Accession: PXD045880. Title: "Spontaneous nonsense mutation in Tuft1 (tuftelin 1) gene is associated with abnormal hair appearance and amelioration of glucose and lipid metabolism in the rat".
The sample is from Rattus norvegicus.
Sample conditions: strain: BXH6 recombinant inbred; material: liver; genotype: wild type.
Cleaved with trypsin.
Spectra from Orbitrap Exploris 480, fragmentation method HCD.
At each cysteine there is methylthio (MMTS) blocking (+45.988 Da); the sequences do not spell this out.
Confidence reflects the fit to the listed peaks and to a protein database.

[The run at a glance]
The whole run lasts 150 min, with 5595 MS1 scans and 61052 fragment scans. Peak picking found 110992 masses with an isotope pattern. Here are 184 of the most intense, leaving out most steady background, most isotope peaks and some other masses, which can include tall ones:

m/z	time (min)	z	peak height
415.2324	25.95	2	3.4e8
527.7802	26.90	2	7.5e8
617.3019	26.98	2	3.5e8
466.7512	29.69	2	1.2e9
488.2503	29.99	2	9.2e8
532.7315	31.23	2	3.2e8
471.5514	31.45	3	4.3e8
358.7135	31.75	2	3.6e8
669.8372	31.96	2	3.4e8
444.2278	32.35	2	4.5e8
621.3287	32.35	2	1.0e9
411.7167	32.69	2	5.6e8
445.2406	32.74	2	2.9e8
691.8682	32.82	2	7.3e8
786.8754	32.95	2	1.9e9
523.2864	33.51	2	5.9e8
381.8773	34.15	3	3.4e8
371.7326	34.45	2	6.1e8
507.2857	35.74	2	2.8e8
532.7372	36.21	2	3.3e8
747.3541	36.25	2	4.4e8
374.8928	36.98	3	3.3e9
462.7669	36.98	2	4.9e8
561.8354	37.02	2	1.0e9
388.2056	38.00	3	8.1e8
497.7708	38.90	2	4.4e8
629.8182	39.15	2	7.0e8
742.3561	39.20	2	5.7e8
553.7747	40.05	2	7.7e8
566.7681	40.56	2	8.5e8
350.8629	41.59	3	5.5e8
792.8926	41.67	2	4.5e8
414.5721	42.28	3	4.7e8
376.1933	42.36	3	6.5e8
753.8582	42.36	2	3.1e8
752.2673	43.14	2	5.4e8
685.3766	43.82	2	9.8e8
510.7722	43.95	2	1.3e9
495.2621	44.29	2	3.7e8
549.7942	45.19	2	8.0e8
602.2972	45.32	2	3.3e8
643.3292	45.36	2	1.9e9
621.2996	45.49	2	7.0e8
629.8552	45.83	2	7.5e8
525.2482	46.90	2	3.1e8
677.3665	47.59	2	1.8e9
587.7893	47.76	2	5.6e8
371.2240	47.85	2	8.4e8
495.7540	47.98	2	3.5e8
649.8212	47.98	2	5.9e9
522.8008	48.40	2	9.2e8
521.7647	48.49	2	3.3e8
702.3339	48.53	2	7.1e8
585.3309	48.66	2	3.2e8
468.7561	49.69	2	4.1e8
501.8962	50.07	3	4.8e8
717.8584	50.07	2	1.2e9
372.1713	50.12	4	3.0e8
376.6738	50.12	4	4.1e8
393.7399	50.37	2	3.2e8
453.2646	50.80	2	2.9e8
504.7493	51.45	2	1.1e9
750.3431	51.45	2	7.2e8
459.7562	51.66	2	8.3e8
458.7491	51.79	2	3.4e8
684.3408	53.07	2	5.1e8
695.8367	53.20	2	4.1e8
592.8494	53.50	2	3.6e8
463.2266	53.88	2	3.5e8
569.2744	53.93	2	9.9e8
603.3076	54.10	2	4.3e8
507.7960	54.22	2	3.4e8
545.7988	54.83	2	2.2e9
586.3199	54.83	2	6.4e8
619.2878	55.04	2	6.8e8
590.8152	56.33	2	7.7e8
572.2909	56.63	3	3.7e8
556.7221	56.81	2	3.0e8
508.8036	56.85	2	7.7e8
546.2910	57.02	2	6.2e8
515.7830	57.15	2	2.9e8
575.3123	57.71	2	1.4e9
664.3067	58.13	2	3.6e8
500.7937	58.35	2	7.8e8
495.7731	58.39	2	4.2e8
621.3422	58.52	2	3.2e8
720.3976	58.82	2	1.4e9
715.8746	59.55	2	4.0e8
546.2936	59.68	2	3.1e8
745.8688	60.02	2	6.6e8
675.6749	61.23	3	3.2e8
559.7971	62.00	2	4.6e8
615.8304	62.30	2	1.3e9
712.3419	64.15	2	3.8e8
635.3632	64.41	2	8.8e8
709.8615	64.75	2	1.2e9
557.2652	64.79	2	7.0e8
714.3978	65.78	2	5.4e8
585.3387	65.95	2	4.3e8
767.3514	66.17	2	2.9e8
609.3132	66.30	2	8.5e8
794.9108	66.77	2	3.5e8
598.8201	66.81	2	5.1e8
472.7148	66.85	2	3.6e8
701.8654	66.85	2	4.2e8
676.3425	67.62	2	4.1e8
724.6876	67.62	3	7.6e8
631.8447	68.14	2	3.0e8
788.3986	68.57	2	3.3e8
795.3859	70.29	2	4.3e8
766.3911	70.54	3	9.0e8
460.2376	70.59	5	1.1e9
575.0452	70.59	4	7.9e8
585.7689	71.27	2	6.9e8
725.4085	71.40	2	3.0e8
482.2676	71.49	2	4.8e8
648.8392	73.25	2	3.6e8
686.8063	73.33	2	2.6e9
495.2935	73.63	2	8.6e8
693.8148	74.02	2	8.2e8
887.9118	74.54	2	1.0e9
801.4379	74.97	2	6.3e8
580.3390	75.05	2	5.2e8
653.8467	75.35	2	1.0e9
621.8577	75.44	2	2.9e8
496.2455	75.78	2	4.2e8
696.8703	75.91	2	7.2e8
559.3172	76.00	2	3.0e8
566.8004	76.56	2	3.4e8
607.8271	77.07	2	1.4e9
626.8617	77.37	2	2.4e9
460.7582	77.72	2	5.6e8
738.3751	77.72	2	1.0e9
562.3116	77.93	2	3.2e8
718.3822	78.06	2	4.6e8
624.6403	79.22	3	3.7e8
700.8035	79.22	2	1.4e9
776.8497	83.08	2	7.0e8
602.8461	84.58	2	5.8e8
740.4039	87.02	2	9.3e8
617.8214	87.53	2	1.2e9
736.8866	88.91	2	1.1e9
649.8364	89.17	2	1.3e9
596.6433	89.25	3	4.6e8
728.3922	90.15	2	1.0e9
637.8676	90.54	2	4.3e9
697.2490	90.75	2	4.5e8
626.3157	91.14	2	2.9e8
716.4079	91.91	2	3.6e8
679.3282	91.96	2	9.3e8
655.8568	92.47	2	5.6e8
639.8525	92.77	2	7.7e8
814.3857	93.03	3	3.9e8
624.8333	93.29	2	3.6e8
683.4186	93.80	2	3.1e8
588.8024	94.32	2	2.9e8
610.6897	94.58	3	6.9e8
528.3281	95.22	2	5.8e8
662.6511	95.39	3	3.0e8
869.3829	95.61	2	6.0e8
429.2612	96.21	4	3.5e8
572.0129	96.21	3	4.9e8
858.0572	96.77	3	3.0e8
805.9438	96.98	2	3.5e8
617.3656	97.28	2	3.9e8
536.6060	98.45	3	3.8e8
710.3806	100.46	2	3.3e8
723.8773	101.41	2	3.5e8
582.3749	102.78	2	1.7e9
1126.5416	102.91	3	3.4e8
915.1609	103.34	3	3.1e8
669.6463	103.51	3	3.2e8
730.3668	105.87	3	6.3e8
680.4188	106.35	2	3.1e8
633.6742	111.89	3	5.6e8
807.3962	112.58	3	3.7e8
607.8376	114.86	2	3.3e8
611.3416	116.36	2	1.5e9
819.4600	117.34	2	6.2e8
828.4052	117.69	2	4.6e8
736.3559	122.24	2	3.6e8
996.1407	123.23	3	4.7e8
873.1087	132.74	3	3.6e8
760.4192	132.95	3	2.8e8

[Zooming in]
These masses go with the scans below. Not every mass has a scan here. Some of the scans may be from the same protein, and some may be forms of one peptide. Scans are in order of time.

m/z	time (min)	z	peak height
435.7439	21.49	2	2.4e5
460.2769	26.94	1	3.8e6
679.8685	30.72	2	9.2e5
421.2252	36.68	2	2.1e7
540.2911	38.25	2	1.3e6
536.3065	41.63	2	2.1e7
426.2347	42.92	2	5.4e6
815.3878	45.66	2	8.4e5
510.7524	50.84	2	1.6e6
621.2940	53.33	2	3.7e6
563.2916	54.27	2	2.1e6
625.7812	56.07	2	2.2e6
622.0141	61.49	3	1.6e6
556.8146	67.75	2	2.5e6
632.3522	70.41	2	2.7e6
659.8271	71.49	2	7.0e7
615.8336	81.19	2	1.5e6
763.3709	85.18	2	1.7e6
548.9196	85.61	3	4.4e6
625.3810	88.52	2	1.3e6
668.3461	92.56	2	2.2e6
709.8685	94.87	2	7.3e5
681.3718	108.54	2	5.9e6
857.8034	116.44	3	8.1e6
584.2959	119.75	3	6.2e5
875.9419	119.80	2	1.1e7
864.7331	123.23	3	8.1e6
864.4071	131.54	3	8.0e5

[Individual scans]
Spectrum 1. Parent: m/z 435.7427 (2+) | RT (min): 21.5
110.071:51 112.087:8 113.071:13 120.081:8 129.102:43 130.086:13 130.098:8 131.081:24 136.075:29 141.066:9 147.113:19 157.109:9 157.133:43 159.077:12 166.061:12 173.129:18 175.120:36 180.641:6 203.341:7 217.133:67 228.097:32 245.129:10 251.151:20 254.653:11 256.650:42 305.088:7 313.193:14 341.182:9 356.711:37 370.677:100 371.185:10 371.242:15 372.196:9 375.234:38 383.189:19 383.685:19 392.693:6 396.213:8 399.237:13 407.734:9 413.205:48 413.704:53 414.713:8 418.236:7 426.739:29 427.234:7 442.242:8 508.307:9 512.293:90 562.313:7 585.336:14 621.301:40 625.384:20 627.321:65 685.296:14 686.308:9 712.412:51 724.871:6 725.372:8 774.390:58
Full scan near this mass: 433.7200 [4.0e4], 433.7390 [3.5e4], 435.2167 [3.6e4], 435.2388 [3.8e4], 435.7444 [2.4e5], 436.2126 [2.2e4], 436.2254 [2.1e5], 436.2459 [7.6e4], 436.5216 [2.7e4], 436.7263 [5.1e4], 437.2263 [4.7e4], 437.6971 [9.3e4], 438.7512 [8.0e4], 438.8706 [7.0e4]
Interpretation: GTSLHSLR (confidence 80%)
Peak identities: 512.293 (y4); 712.412 (y6); 110.071 (immonium H); 256.650 (y4++); 375.234 (y3); 356.711 (y6++); 175.120 (y1); 228.097 (b3-H2O); 426.739 (parent-H2O++); 131.081 (a2); 625.384 (y5); 313.193 (y5++); 159.077 (b2); 141.066 (b2-H2O); 341.182 (b4-H2O); 157.109 (y1-H2O); 112.087 (immonium R-NH3); 427.234 (parent-NH3++)

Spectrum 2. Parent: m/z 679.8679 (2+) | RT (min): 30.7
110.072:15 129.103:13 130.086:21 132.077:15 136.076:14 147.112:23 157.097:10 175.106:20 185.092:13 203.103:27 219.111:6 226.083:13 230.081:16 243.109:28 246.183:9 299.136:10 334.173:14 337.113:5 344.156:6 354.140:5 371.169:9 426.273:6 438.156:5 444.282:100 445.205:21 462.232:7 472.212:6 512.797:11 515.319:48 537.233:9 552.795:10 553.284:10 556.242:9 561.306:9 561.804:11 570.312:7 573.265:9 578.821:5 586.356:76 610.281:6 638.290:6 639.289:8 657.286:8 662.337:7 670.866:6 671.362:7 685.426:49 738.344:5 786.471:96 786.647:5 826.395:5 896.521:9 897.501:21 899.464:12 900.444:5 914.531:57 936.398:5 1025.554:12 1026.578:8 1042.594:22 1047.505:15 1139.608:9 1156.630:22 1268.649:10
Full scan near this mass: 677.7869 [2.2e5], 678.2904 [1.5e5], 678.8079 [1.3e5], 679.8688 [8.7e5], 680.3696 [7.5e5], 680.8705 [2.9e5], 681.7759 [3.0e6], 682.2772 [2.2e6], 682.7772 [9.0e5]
Interpretation: TTNQQTVAAPTVK (confidence 99%)
Peak identities: 444.282 (y4); 786.471 (y8); 586.356 (y6); 914.531 (y9); 685.426 (y7); 515.319 (y5); 243.109 (internal NQ); 203.103 (b2); 147.112 (y1); 1156.630 (y11); 1042.594 (y10); 445.205 (b4); 897.501 (y9-NH3); 130.086 (y1-NH3); 175.106 (a2); 185.092 (b2-H2O); 129.103 (y1-H2O); 1025.554 (y10-NH3); 512.797 (y10-H2O++); 299.136 (b3-H2O); 573.265 (b5); 371.169 (internal NQQ); 246.183 (y2); 556.242 (b5-NH3); 1139.608 (y11-NH3); 896.521 (y9-H2O); 657.286 (b6-NH3); 671.362 (parent-NH3++); 570.312 (y11-NH3++); 472.212 (internal TNQQ); 344.156 (internal TNQ); 670.866 (parent-H2O++); 426.273 (y4-H2O); 578.821 (y11++)

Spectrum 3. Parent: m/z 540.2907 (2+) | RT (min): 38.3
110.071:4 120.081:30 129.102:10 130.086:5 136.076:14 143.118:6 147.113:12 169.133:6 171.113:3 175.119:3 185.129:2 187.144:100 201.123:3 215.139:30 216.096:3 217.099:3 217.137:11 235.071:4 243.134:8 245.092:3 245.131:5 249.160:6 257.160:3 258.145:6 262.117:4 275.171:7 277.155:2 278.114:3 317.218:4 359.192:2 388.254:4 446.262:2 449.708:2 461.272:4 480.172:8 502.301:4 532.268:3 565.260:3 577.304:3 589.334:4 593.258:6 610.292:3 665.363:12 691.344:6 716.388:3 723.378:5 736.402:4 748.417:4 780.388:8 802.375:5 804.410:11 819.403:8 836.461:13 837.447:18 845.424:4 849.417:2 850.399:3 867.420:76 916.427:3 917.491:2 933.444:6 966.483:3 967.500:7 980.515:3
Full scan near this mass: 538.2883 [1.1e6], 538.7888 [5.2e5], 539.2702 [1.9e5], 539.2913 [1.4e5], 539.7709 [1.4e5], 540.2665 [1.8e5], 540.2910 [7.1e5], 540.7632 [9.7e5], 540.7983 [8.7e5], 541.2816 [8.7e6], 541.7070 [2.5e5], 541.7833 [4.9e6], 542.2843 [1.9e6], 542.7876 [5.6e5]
Interpretation: LETFQSQVK (confidence 65%); or LETFQSVQK (confidence 30%)
The order of two neighbouring residues is in doubt.
Peak identities for the first candidate: 120.081 (immonium F); 215.139 (a2); 837.447 (y7); 147.113 (y1); 129.102 (y1-H2O); 243.134 (b2); 130.086 (y1-NH3); 736.402 (y6); 461.272 (y4); 589.334 (y5); 966.483 (y8)
Probably mixed in: FNQNMEGLK [z=2] - 262.117 (b2); 317.218 (y3); 446.262 (y4); 577.304 (y5); 691.344 (y6); 819.403 (y7); 933.444 (y8)

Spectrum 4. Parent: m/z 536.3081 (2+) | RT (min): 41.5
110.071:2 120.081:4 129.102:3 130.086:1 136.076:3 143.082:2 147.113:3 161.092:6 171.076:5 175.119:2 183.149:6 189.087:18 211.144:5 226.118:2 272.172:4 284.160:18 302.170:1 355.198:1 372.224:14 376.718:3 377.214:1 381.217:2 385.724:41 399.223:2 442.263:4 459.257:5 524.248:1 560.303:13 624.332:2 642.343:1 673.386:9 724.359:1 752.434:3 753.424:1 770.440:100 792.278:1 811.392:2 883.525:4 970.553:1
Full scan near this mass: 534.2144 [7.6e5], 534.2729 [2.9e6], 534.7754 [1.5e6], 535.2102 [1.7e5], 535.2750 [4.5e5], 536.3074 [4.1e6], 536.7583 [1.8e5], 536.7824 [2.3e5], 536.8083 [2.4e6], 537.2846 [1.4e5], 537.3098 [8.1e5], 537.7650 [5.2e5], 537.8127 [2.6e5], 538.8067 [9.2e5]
Interpretation: TSIPLTSPQK (confidence 99%)
Peak identities: 770.440 (y7); 385.724 (y7++); 284.160 (b3-H2O); 189.087 (b2); 372.224 (y3); 560.303 (y5); 673.386 (y6); 183.149 (internal IP-CO); 161.092 (a2); 171.076 (b2-H2O); 211.144 (internal IP); 459.257 (y4); 883.525 (y8); 442.263 (y8++); 147.113 (y1); 752.434 (y7-H2O); 376.718 (y7-H2O++); 129.102 (y1-H2O); 226.118 (internal PQ); 399.223 (b4); 624.332 (internal PLTSPQ); 381.217 (b4-H2O); 377.214 (y7-NH3++); 302.170 (b3); 130.086 (y1-NH3); 355.198 (y3-NH3); 970.553 (y9)

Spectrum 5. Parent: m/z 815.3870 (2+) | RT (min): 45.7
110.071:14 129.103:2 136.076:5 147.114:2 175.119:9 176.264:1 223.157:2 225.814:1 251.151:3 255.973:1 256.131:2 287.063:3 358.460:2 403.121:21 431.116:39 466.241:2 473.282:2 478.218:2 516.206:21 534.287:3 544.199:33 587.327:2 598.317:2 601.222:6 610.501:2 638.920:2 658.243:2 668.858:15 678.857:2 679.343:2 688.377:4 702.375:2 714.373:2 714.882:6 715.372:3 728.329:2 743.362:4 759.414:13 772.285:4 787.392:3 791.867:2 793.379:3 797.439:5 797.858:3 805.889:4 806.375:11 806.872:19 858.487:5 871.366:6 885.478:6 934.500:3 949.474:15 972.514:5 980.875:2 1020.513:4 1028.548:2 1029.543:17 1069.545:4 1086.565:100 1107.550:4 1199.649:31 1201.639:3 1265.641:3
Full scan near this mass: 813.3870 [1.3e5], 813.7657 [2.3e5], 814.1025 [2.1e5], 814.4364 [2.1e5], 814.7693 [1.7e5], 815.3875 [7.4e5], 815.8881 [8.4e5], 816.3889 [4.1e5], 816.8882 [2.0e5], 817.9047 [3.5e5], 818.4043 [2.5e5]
Interpretation: GSCHIGGNVATNAGGLR (confidence 99%)
Peak identities: 1086.565 (y12); 431.116 (b4); 544.199 (b5); 1199.649 (y13); 403.121 (a4); 516.206 (a5); 806.872 (parent-NH3++); 1029.543 (y11); 668.858 (y14++); 110.071 (immonium H); 759.414 (y8); 806.375 (parent-H2O++); 175.119 (y1); 601.222 (b6); 858.487 (y9); 972.514 (y10); 743.362 (y15++); 772.285 (b8); 688.377 (y7); 1069.545 (y12-NH3); 251.151 (internal HI); 287.063 (internal CH); 473.282 (y5); 658.243 (b7); 728.329 (b16++); 223.157 (internal HI-CO); 587.327 (y6)

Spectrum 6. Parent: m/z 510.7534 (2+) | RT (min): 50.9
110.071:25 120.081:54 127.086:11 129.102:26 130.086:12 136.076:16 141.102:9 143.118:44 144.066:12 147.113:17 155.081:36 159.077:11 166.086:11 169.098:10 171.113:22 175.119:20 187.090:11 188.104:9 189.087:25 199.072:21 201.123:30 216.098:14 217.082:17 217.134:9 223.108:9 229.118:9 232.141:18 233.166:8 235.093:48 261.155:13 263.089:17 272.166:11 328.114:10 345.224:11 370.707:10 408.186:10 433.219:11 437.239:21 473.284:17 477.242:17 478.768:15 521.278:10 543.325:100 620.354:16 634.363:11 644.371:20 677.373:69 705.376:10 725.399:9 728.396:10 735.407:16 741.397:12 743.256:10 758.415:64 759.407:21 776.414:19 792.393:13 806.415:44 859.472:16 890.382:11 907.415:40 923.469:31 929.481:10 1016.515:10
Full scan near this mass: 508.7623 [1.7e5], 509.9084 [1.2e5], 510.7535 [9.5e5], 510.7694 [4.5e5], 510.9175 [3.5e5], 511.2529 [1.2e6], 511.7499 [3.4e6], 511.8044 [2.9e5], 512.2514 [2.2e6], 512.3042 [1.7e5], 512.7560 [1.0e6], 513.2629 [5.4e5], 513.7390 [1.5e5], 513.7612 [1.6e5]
Interpretation: LCNTPLASR (confidence 99%)
Peak identities: 543.325 (y5); 758.415 (y7); 235.093 (a2); 907.415 (y8); 644.371 (y6); 175.119 (y1); 263.089 (b2); 272.166 (y5++); 890.382 (y8-NH3); 370.707 (y7-H2O++)
Probably mixed in: DTEGFQIGR [z=2] - 217.082 (b2); 232.141 (y2); 345.224 (y3); 473.284 (y4); 620.354 (y5); 677.373 (y6); 806.415 (y7)

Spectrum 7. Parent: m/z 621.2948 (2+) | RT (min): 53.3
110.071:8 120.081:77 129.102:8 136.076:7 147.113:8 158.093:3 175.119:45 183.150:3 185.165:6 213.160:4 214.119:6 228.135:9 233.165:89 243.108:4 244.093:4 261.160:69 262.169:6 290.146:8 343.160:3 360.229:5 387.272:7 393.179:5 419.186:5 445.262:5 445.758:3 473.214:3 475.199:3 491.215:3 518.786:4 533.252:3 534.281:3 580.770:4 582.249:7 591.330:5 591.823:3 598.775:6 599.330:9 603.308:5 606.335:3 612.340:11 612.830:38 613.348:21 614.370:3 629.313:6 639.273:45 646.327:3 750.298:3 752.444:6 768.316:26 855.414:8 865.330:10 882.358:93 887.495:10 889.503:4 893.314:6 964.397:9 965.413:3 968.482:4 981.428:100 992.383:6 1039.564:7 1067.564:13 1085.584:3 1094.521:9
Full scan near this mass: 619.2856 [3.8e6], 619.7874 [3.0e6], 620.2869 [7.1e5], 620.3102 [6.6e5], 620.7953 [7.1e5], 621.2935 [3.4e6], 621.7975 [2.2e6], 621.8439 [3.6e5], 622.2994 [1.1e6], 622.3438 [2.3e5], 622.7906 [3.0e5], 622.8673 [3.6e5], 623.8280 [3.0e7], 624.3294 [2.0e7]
Interpretation: FLVNEGYEDR (confidence 99%)
Peak identities: 981.428 (y8); 882.358 (y7); 233.165 (a2); 120.081 (immonium F); 261.160 (b2); 639.273 (y5); 175.119 (y1); 768.316 (y6); 865.330 (y7-NH3); 964.397 (y8-NH3); 1094.521 (y9); 290.146 (y2); 136.076 (immonium Y); 582.249 (y4); 185.165 (internal LV-CO); 214.119 (internal VN); 603.308 (b5); 419.186 (y3); 360.229 (b3); 244.093 (internal NE); 213.160 (internal LV); 750.298 (y6-H2O); 343.160 (internal VNE); 491.215 (y8++); 158.093 (y1-NH3)

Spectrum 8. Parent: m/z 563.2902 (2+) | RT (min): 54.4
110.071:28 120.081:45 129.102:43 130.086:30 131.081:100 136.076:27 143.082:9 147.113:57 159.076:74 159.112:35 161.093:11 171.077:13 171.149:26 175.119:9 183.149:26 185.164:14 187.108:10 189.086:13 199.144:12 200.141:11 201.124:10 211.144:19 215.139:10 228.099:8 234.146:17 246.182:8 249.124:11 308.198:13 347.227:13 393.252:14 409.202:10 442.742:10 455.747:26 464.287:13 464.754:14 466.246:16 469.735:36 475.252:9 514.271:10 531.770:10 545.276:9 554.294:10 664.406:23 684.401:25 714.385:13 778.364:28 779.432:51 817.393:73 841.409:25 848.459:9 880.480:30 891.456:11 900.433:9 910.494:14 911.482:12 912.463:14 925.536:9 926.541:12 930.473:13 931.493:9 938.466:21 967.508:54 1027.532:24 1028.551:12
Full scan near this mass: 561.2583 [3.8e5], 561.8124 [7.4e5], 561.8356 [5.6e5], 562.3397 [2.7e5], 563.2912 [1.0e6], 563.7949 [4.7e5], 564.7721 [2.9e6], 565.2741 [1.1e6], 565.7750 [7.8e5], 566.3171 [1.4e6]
Interpretation: SASTDSLAFVK (confidence 90%)
Peak identities: 131.081 (a2); 159.076 (b2); 147.113 (y1); 967.508 (y9); 779.432 (y7); 120.081 (immonium F); 129.102 (y1-H2O); 880.480 (y8); 130.086 (y1-NH3); 664.406 (y6); 393.252 (y3); 464.287 (y4); 554.294 (parent-H2O++); 475.252 (y9-H2O++); 246.182 (y2); 228.099 (b3-H2O)

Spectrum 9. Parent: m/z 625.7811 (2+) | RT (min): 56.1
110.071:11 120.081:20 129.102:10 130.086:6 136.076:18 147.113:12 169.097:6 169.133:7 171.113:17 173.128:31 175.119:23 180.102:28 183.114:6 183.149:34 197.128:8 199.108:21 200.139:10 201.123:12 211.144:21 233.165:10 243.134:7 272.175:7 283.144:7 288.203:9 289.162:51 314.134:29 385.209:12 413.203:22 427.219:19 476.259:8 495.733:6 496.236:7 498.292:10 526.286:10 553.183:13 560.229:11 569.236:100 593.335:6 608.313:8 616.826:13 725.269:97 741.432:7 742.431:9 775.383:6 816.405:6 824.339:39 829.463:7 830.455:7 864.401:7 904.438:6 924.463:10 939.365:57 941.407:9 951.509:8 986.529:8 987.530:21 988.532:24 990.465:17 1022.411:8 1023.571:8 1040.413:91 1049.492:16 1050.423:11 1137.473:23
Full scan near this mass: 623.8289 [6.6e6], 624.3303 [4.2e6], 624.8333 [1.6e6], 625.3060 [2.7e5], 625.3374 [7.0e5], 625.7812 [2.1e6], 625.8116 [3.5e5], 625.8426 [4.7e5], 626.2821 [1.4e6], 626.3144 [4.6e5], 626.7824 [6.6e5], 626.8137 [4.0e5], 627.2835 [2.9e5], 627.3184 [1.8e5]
Interpretation: LPTDVTACDNR (confidence 99%)
Peak identities: 569.236 (y10++); 725.269 (y6); 1040.413 (y9); 939.365 (y8); 289.162 (y2); 824.339 (y7); 183.149 (a2); 173.128 (internal VT-CO); 314.134 (internal PTD); 175.119 (y1); 1137.473 (y10); 413.203 (internal PTDV); 211.144 (b2); 199.108 (internal PT); 427.219 (b4); 171.113 (internal PT-CO); 553.183 (y4); 201.123 (internal VT); 560.229 (y10-H2O++); 498.292 (a5); 526.286 (b5); 1022.411 (y9-H2O); 183.114 (internal VT-H2O)

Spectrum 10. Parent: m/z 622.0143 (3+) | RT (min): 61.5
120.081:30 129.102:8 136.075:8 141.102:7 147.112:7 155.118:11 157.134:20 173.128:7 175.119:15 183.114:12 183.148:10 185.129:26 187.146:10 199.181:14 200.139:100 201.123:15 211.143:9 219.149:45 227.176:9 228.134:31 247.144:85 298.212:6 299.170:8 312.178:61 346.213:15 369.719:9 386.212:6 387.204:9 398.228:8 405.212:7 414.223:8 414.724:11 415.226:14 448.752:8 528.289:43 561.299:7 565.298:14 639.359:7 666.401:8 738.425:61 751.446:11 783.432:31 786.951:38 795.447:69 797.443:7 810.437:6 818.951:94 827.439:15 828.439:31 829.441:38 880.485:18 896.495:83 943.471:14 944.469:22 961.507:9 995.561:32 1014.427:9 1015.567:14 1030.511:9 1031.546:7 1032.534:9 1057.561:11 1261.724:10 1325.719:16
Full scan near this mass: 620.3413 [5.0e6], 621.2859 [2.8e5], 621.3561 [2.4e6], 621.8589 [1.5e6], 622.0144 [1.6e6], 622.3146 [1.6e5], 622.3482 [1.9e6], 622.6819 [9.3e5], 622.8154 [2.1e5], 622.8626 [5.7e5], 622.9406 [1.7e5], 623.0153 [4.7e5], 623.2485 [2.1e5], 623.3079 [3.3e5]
Interpretation: NIASM(ox)VRPGGLLVIDHR (confidence 90%)
Peak identities: 200.139 (a2); 818.951 (y15++); 312.178 (y2); 786.951 (y15-CH4SO++); 783.432 (y14++); 228.134 (b2); 175.119 (y1); 666.401 (y12++); 299.170 (b3); 639.359 (y5); 810.437 (y15-NH3++)
Probably mixed in: VFVTGPLPAQGR [z=2] - 247.144 (b2); 346.213 (b3); 528.289 (y5); 738.425 (y7); 795.447 (y8); 896.495 (y9); 995.561 (y10)

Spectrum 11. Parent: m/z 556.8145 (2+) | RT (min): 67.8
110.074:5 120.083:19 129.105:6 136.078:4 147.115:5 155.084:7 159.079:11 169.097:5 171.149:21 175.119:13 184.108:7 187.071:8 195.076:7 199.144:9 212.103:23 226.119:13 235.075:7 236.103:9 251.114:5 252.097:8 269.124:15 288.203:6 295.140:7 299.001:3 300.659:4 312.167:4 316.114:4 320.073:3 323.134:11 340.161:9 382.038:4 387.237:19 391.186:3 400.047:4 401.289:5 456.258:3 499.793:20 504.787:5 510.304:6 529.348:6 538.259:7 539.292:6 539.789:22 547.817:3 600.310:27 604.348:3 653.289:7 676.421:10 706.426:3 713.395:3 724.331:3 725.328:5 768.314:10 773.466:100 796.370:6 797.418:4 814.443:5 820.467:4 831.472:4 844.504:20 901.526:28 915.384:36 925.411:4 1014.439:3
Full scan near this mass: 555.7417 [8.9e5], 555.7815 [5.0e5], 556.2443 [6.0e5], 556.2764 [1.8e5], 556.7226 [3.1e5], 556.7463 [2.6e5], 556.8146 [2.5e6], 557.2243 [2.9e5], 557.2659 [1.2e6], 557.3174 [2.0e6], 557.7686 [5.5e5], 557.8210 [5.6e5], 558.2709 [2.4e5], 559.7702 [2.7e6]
Interpretation: NPGAPFQIIR (confidence 99%)
Peak identities: 773.466 (y6); 901.526 (y8); 212.103 (b2); 499.793 (y9++); 844.504 (y7); 387.237 (y6++); 269.124 (b3); 175.119 (y1); 226.119 (internal PGA); 323.134 (b4-NH3); 676.421 (y5); 340.161 (b4); 252.097 (b3-NH3); 195.076 (b2-NH3); 184.108 (a2); 529.348 (y4); 288.203 (y2); 401.289 (y3); 251.114 (b3-H2O); 169.097 (internal AP); 312.167 (a4)
Probably mixed in: VVFDDTFDR [z=2] - 199.144 (b2); 538.259 (y4); 653.289 (y5); 768.314 (y6); 915.384 (y7)

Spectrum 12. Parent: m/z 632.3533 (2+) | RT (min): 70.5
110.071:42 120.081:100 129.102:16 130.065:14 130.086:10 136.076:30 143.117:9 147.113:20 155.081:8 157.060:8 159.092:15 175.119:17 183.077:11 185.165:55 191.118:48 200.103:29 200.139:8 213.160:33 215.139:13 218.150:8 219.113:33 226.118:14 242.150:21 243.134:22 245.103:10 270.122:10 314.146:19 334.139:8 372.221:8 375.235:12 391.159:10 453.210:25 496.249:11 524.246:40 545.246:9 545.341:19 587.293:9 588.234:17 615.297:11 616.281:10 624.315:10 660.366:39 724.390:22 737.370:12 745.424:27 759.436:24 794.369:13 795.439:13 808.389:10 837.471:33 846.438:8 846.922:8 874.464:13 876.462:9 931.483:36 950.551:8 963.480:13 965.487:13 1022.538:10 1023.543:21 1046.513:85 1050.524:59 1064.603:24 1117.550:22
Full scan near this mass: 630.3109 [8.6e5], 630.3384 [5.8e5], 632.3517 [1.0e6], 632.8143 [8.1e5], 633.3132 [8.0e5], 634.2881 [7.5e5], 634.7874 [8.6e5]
Interpretation: AQNILATYELK (confidence 99%)
Peak identities: 837.471 (y7); 136.076 (immonium Y); 200.103 (b2); 1064.603 (y9); 724.390 (y6); 147.113 (y1); 314.146 (b3); 129.102 (y1-H2O); 183.077 (b2-NH3); 130.086 (y1-NH3); 950.551 (y8)

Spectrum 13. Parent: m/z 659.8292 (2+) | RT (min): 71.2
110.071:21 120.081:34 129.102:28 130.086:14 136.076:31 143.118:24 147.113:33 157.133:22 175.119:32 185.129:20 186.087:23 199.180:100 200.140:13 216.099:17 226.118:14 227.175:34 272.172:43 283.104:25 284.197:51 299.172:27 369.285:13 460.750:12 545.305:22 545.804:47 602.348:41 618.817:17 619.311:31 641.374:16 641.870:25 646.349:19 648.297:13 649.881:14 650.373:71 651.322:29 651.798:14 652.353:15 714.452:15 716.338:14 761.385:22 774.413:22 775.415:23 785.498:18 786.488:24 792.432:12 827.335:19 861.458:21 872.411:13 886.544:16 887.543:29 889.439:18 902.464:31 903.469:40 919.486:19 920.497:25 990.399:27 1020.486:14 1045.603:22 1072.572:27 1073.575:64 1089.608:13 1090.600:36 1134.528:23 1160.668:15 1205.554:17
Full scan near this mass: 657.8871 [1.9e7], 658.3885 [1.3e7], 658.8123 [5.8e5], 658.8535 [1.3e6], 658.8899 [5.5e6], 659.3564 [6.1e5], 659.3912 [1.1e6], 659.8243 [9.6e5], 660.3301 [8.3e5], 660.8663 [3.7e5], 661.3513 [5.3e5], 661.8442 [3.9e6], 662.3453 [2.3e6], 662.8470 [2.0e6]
Interpretation: IANMQLEDAWK (confidence 99%)
Peak identities: 147.113 (y1); 651.322 (parent-NH3++); 129.102 (y1-H2O); 299.172 (b3); 1134.528 (y9); 157.133 (a2); 761.385 (y6); 185.129 (b2); 889.439 (y7); 1205.554 (y10); 130.086 (y1-NH3); 1020.486 (y8); 648.297 (y5); 872.411 (y7-NH3)

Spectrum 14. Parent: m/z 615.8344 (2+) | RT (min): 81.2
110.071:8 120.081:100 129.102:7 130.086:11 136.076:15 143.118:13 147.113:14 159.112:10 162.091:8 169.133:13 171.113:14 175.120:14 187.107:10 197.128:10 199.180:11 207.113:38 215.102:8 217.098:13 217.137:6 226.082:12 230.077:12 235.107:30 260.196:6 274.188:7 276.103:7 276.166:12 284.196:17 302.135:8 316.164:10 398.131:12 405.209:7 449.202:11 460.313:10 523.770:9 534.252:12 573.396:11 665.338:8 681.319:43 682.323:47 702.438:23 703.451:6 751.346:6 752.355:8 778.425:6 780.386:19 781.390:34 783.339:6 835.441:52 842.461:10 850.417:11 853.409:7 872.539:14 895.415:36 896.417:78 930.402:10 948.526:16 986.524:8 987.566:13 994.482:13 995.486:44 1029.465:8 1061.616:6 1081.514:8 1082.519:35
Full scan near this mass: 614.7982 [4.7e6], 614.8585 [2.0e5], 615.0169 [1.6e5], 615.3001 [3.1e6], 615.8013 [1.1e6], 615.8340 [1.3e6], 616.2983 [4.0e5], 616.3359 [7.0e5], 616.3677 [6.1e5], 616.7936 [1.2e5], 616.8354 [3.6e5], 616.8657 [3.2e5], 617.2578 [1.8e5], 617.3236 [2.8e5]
Interpretation: ENDGLEISLIK (confidence 90%)
Peak identities: 702.438 (y6); 872.539 (y8); 147.113 (y1); 987.566 (y9); 398.131 (b4-H2O); 226.082 (b2-H2O); 130.086 (y1-NH3); 573.396 (y5); 460.313 (y4); 129.102 (y1-H2O); 260.196 (y2)
Probably mixed in: FSVDVFEETR [z=2] - 175.120 (y1); 235.107 (b2); 276.166 (y2); 405.209 (y3); 449.202 (b4); 534.252 (y4); 681.319 (y5); 780.386 (y6); 895.415 (y7); 994.482 (y8); 1081.514 (y9)

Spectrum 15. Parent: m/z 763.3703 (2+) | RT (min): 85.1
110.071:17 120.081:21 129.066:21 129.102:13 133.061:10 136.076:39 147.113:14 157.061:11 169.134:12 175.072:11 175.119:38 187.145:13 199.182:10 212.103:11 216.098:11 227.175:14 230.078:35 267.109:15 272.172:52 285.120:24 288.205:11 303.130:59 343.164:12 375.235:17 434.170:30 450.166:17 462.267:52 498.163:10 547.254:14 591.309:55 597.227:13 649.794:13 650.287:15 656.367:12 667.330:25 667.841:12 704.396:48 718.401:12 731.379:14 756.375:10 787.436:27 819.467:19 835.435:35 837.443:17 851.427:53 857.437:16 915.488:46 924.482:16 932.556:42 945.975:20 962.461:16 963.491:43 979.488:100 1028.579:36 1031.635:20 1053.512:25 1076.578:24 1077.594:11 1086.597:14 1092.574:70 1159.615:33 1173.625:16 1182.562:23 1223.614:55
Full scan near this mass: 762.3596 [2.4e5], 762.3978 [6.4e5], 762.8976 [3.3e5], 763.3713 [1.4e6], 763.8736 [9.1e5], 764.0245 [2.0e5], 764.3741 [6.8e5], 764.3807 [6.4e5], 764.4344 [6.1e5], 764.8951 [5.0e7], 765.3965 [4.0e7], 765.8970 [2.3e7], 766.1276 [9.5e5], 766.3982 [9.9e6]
Interpretation: SSQMLQM(ox)LESSLR (confidence 99%)
Peak identities: 979.488 (y8); 1092.574 (y9); 303.130 (b3); 591.309 (y5); 1223.614 (y10); 851.427 (y7); 462.267 (y4); 704.396 (y6); 915.488 (y8-CH4SO); 175.119 (y1); 1028.579 (y9-CH4SO); 1159.615 (y10-CH4SO); 434.170 (b4); 787.436 (y7-CH4SO); 667.330 (y11-H2O++); 285.120 (b3-H2O); 375.235 (y3); 962.461 (y8-NH3); 547.254 (b5); 216.098 (internal SQ); 175.072 (b2); 157.061 (b2-H2O); 288.205 (y2)

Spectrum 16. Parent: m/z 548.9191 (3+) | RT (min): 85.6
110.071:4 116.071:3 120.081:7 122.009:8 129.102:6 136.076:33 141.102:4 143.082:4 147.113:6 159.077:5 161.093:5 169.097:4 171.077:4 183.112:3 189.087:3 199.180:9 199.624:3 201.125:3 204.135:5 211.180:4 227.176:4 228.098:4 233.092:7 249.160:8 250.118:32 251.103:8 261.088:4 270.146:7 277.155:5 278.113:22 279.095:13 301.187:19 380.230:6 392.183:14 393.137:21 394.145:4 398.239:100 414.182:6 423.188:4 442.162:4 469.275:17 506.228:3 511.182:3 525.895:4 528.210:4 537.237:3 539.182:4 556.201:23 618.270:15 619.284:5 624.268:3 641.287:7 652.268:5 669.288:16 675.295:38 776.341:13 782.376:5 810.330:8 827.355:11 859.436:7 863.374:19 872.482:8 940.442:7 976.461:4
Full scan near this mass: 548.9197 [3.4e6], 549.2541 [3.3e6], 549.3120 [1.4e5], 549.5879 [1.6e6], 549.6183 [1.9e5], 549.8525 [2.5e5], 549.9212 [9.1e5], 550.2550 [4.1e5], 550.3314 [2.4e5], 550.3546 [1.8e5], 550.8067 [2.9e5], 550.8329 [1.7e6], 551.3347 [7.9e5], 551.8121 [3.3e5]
Interpretation: NYDYILSTGCAPPGK (confidence 99%)
Peak identities: 398.239 (y4); 675.295 (y7); 136.076 (immonium Y); 250.118 (a2); 556.201 (b4); 278.113 (b2); 393.137 (b3); 863.374 (y9); 301.187 (y3); 469.275 (y5); 669.288 (b5); 618.270 (y6); 392.183 (internal DYI); 279.095 (internal YD); 776.341 (y8); 199.180 (internal IL-CO); 251.103 (internal YD-CO); 249.160 (internal YI-CO); 380.230 (y4-H2O); 129.102 (y1-H2O); 147.113 (y1); 161.093 (internal ST-CO); 277.155 (internal YI); 159.077 (internal TG); 782.376 (b6); 204.135 (y2); 652.268 (b5-NH3); 976.461 (y10); 227.176 (internal IL); 528.210 (a4); 171.077 (internal ST-H2O); 539.182 (b4-NH3); 261.088 (b2-NH3); 423.188 (y9-H2O++); 442.162 (internal YDY); 141.102 (internal AP-CO); 169.097 (internal AP); 189.087 (internal ST); 199.624 (y4++); 201.125 (internal LS); 183.112 (internal LS-H2O)

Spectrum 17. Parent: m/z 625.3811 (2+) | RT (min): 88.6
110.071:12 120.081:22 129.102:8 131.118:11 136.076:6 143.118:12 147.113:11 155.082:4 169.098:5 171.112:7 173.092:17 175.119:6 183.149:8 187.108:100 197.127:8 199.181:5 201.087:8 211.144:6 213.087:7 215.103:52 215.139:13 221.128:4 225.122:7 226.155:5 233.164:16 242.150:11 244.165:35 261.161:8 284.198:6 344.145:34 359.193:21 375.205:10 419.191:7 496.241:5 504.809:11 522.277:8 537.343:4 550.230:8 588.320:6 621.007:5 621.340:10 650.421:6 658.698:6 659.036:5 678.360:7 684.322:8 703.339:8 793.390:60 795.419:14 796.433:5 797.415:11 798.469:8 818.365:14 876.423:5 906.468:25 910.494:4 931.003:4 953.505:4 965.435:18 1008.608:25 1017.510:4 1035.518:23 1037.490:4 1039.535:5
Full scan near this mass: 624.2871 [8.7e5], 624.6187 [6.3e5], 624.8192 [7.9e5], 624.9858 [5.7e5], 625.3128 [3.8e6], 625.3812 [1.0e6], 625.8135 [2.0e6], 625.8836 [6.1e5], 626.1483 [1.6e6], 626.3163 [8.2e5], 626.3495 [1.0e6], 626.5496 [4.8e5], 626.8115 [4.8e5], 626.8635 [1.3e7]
Interpretation: LQPIVNLLPDK (confidence 75%); or LQPIVNLLDPK (confidence 15%)
The order of two neighbouring residues is in doubt.
Peak identities for the first candidate: 1008.608 (y9); 359.193 (y3); 147.113 (y1); 242.150 (b2); 504.809 (y9++); 129.102 (y1-H2O); 798.469 (y7); 225.122 (b2-NH3)

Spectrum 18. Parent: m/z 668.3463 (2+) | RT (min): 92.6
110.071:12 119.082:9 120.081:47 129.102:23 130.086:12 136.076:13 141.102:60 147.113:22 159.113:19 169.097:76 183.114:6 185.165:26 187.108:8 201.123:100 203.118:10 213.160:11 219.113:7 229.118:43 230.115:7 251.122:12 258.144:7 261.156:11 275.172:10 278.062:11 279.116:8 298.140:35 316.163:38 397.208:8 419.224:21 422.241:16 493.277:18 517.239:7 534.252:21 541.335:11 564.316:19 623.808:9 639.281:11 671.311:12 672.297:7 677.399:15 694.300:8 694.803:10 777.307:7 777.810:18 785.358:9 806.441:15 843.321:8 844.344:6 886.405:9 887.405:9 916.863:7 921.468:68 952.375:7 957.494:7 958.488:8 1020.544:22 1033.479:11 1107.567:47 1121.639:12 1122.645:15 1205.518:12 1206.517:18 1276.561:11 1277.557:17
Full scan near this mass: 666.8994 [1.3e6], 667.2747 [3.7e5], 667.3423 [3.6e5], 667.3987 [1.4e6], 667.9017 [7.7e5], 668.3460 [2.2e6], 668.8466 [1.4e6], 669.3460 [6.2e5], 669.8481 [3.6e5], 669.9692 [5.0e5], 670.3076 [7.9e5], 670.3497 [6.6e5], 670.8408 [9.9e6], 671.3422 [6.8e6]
Interpretation: DLSVDELAAFQK (confidence 99%)
Peak identities: 201.123 (a2); 169.097 (internal SV-H2O); 921.468 (y8); 1107.567 (y10); 120.081 (immonium F); 229.118 (b2); 298.140 (b3-H2O); 129.102 (y1-H2O); 147.113 (y1); 1020.544 (y9); 159.113 (internal SV-CO); 564.316 (y5); 493.277 (y4); 422.241 (y3); 806.441 (y7); 677.399 (y6); 130.086 (y1-NH3); 275.172 (y2); 187.108 (internal SV); 397.208 (b4-H2O); 258.144 (y2-NH3); 219.113 (internal AF)

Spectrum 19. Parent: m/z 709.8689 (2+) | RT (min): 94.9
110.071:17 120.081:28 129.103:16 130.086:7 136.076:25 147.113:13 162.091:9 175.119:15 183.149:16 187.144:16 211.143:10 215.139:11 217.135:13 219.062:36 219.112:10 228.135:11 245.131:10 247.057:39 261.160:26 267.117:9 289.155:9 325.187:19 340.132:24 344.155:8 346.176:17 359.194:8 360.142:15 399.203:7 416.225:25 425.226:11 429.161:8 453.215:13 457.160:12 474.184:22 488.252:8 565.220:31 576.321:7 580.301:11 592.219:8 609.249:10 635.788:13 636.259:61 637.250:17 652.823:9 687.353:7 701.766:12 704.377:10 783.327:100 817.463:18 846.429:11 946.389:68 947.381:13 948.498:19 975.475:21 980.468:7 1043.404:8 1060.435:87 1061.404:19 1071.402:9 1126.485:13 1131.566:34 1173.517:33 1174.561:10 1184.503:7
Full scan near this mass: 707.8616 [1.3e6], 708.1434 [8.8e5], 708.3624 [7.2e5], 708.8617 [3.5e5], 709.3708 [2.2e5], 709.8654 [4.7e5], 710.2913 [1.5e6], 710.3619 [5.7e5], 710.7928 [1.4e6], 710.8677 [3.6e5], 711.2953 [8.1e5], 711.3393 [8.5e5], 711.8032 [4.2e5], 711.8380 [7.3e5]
Interpretation: EPMLMIQGMLQK (confidence 90%)
Peak identities: 340.132 (b3-H2O); 948.498 (y8); 817.463 (y7); 129.103 (y1-H2O); 453.215 (b4-H2O); 147.113 (y1); 704.377 (y6); 130.086 (y1-NH3); 576.321 (y5); 687.353 (y6-NH3)

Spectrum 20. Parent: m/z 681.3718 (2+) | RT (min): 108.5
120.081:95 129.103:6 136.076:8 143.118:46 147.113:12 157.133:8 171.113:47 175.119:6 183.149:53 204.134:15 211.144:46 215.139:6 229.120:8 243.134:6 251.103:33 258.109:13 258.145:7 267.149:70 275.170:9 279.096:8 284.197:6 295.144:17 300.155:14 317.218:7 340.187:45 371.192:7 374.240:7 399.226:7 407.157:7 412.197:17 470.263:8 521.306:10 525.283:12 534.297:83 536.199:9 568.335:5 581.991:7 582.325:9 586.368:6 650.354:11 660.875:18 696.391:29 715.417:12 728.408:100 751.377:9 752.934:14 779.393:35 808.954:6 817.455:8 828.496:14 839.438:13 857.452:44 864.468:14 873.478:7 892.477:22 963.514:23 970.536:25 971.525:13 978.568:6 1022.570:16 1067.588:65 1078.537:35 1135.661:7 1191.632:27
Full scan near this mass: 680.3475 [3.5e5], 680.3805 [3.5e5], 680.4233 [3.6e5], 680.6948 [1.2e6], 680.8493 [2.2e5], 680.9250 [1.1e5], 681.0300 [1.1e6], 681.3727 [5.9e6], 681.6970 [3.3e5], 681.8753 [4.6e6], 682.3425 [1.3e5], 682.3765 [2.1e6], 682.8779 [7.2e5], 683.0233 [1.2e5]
Interpretation: AVLDAIEEFVQK (confidence 99%)
Peak identities: 120.081 (immonium F); 171.113 (b2); 143.118 (a2); 779.393 (y6); 1078.537 (y9); 1191.632 (y10); 963.514 (y8); 892.477 (y7); 300.155 (internal LDA); 147.113 (y1); 650.354 (y5); 521.306 (y4); 275.170 (y2); 470.263 (b5); 399.226 (b4); 374.240 (y3); 258.145 (y2-NH3); 129.103 (y1-H2O); 284.197 (b3)

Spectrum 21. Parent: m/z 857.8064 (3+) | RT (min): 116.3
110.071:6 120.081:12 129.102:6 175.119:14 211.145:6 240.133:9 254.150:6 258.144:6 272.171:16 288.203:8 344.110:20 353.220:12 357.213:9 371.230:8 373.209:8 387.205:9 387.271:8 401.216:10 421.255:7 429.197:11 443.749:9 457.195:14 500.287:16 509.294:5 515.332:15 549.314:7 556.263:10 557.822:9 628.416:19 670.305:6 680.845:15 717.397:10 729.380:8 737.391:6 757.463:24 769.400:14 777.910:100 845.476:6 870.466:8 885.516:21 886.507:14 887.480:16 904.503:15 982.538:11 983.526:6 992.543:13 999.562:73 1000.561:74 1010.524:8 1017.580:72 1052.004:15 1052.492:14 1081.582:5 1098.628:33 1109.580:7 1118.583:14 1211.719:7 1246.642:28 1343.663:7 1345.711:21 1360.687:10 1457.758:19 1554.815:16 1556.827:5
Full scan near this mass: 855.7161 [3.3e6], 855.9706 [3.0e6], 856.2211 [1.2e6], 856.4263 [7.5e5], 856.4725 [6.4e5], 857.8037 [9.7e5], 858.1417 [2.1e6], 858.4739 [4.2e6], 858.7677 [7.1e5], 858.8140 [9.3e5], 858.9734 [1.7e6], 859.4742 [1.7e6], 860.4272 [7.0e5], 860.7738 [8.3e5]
Interpretation: QQLNIHGLLPPCIVNQEIQVLR (confidence 99%)
Peak identities: 777.910 (y13++); 1000.561 (b9-NH3); 999.562 (y8); 1017.580 (b9); 1098.628 (y9); 757.463 (y6); 885.516 (y7); 344.110 (internal PPC); 1457.758 (y12); 628.416 (y5); 1554.815 (y13); 887.480 (b8-NH3); 500.287 (y8++); 515.332 (y4); 680.845 (b12++); 904.503 (b8); 769.400 (y13-NH3++); 175.119 (y1); 457.195 (internal LPPC); 982.538 (y8-NH3); 556.263 (internal PPCIV); 1360.687 (b12); 387.205 (b7-H2O++); 557.822 (b10++); 443.749 (b8-H2O++); 729.380 (y12++); 288.203 (y2); 387.271 (y3); 549.314 (b10-NH3++); 1211.719 (y10); 1343.663 (b12-NH3); 421.255 (internal IHGL); 110.071 (immonium H); 211.145 (internal LP); 737.391 (b13++); 670.305 (internal PPCIVN); 509.294 (b9++)

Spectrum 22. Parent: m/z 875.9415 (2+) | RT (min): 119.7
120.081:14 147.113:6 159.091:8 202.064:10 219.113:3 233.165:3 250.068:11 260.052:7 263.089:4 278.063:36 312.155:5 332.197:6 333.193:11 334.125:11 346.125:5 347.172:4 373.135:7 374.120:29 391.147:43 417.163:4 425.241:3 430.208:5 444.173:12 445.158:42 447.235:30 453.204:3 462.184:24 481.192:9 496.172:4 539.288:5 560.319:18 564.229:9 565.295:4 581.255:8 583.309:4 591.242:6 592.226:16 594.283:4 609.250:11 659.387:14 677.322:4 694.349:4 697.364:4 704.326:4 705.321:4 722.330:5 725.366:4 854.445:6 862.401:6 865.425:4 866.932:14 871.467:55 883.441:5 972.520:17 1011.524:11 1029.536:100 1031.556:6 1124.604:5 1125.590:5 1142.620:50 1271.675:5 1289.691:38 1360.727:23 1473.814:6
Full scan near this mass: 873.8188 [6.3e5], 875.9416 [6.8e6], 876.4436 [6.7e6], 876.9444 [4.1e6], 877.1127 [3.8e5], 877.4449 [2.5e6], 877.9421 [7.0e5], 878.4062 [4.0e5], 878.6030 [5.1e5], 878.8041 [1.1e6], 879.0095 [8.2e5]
Interpretation: QCLAFLGTPDVINWK (confidence 99%)
Peak identities: 1029.536 (y9); 871.467 (y7); 1142.620 (y10); 391.147 (b3); 445.158 (b4-NH3); 1289.691 (y11); 278.063 (b2); 447.235 (y3); 374.120 (b3-NH3); 462.184 (b4); 1360.727 (y12); 560.319 (y4); 972.520 (y8); 592.226 (b5-NH3); 120.081 (immonium F); 659.387 (y5); 866.932 (parent-H2O++); 444.173 (b4-H2O); 609.250 (b5); 250.068 (a2); 1011.524 (y9-H2O); 334.125 (internal CLA); 333.193 (y2); 481.192 (internal CLAF); 581.255 (a5); 159.091 (immonium W); 373.135 (b3-H2O); 260.052 (b2-H2O); 147.113 (y1); 1473.814 (y13); 854.445 (y7-NH3); 332.197 (internal LAF); 591.242 (b5-H2O); 862.401 (b8-H2O); 1271.675 (y11-H2O); 1124.604 (y10-H2O); 312.155 (internal PDV); 722.330 (b6); 430.208 (y3-NH3); 1125.590 (y10-NH3); 263.089 (internal CL); 725.366 (internal PDVINW); 704.326 (b6-H2O); 425.241 (internal PDVI); 219.113 (internal AF)

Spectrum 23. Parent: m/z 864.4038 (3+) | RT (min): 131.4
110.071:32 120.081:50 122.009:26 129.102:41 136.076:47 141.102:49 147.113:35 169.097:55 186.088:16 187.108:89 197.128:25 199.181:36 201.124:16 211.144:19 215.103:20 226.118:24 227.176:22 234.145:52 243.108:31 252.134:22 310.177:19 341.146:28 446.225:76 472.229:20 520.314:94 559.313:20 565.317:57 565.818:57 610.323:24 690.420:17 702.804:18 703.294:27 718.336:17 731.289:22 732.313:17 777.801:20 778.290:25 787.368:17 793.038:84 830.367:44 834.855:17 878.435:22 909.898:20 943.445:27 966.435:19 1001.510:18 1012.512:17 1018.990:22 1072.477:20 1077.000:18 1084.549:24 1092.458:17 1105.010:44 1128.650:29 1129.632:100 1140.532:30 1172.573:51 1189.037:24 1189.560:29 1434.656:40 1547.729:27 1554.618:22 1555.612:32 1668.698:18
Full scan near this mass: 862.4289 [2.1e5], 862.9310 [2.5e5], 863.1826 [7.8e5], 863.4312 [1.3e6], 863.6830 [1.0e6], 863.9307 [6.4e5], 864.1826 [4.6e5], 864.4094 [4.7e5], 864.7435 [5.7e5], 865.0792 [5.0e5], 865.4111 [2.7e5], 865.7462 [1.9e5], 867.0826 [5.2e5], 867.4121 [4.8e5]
Interpretation: DVPAGDGFDAVICLGNSFAHLPDSK (confidence 99%)
Peak identities: 187.108 (a2); 793.038 (y23+++); 446.225 (y4); 234.145 (y2); 1172.573 (y11); 120.081 (immonium F); 1105.010 (y21++); 129.102 (y1-H2O); 1434.656 (y13); 147.113 (y1); 110.071 (immonium H); 1140.532 (y22++); 341.146 (internal PAGD); 1547.729 (y14); 226.118 (internal PAG); 1018.990 (y19++); 215.103 (b2); 559.313 (y5); 1001.510 (y9)

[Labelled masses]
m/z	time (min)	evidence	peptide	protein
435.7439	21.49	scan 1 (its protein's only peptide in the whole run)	GTSLHSLR (uncertain)	Pcsk9, if the peptide is right (rests on one peptide)
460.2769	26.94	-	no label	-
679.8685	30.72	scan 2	TTNQQTVAAPTVK	Prrc2c
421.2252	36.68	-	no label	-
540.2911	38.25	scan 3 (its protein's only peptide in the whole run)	LETFQSQVK (uncertain)	Dnajc10, if the peptide is right (rests on one peptide)
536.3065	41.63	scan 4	TSIPLTSPQK	Gm2a
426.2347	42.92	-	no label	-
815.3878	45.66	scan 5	GSCHIGGNVATNAGGLR	D2hgdh
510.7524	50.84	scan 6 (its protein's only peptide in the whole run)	LCNTPLASR	Zfpl1 (rests on one peptide)
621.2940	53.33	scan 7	FLVNEGYEDR	Pter
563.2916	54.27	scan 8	SASTDSLAFVK	Crat
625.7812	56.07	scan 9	LPTDVTACDNR	Nudcd1
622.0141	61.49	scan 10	NIASM(ox)VRPGGLLVIDHR	Gnmt
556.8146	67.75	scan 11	NPGAPFQIIR	Pter
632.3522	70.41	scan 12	AQNILATYELK	Parp14
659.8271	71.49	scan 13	IANMQLEDAWK	Parp14
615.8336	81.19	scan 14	ENDGLEISLIK	Nudcd1
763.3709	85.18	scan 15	SSQMLQM(ox)LESSLR	Glyatl1
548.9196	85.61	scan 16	NYDYILSTGCAPPGK	Gnmt
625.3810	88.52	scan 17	LQPIVNLLPDK (uncertain)	Rmc1, if the peptide is right
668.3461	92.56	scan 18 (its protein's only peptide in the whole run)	DLSVDELAAFQK	Mrpl11 (rests on one peptide)
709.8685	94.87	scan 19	EPMLMIQGMLQK	Mipep
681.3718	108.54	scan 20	AVLDAIEEFVQK	Parp14
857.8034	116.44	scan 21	QQLNIHGLLPPCIVNQEIQVLR	a variant or close relative of Me1
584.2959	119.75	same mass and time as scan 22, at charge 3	QCLAFLGTPDVINWK	Glyatl1
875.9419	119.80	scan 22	QCLAFLGTPDVINWK	Glyatl1
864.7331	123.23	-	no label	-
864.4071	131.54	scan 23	DVPAGDGFDAVICLGNSFAHLPDSK	Gnmt

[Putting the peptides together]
- Scans 7 and 11: 2 peptides of N-acetyltaurine hydrolase (Pter, Q63530). These scans cover residues 205-214 and 283-292 of its 349 residues.
- Scans 9 and 14: 2 peptides of NudC domain-containing protein 1 (Nudcd1, A0A9K3Y8F7). These scans cover residues 103-113 and 337-347 of its 580 residues.
- Scans 10, 16 and 23: 3 peptides of Glycine N-methyltransferase (Gnmt, P13255). These scans cover residues 124-148 and 160-191 of its 293 residues.
- Scans 12, 13 and 20: 3 peptides of Poly [ADP-ribose] polymerase (Parp14, F1LZ05). These scans cover residues 554-564, 1332-1343 and 1537-1547 of its 1787 residues.
- Scans 15 and 22: 2 peptides of Glycine N-acyltransferase-like protein (Glyatl1, B1H250). These scans cover residues 6-18 and 84-98 of its 296 residues.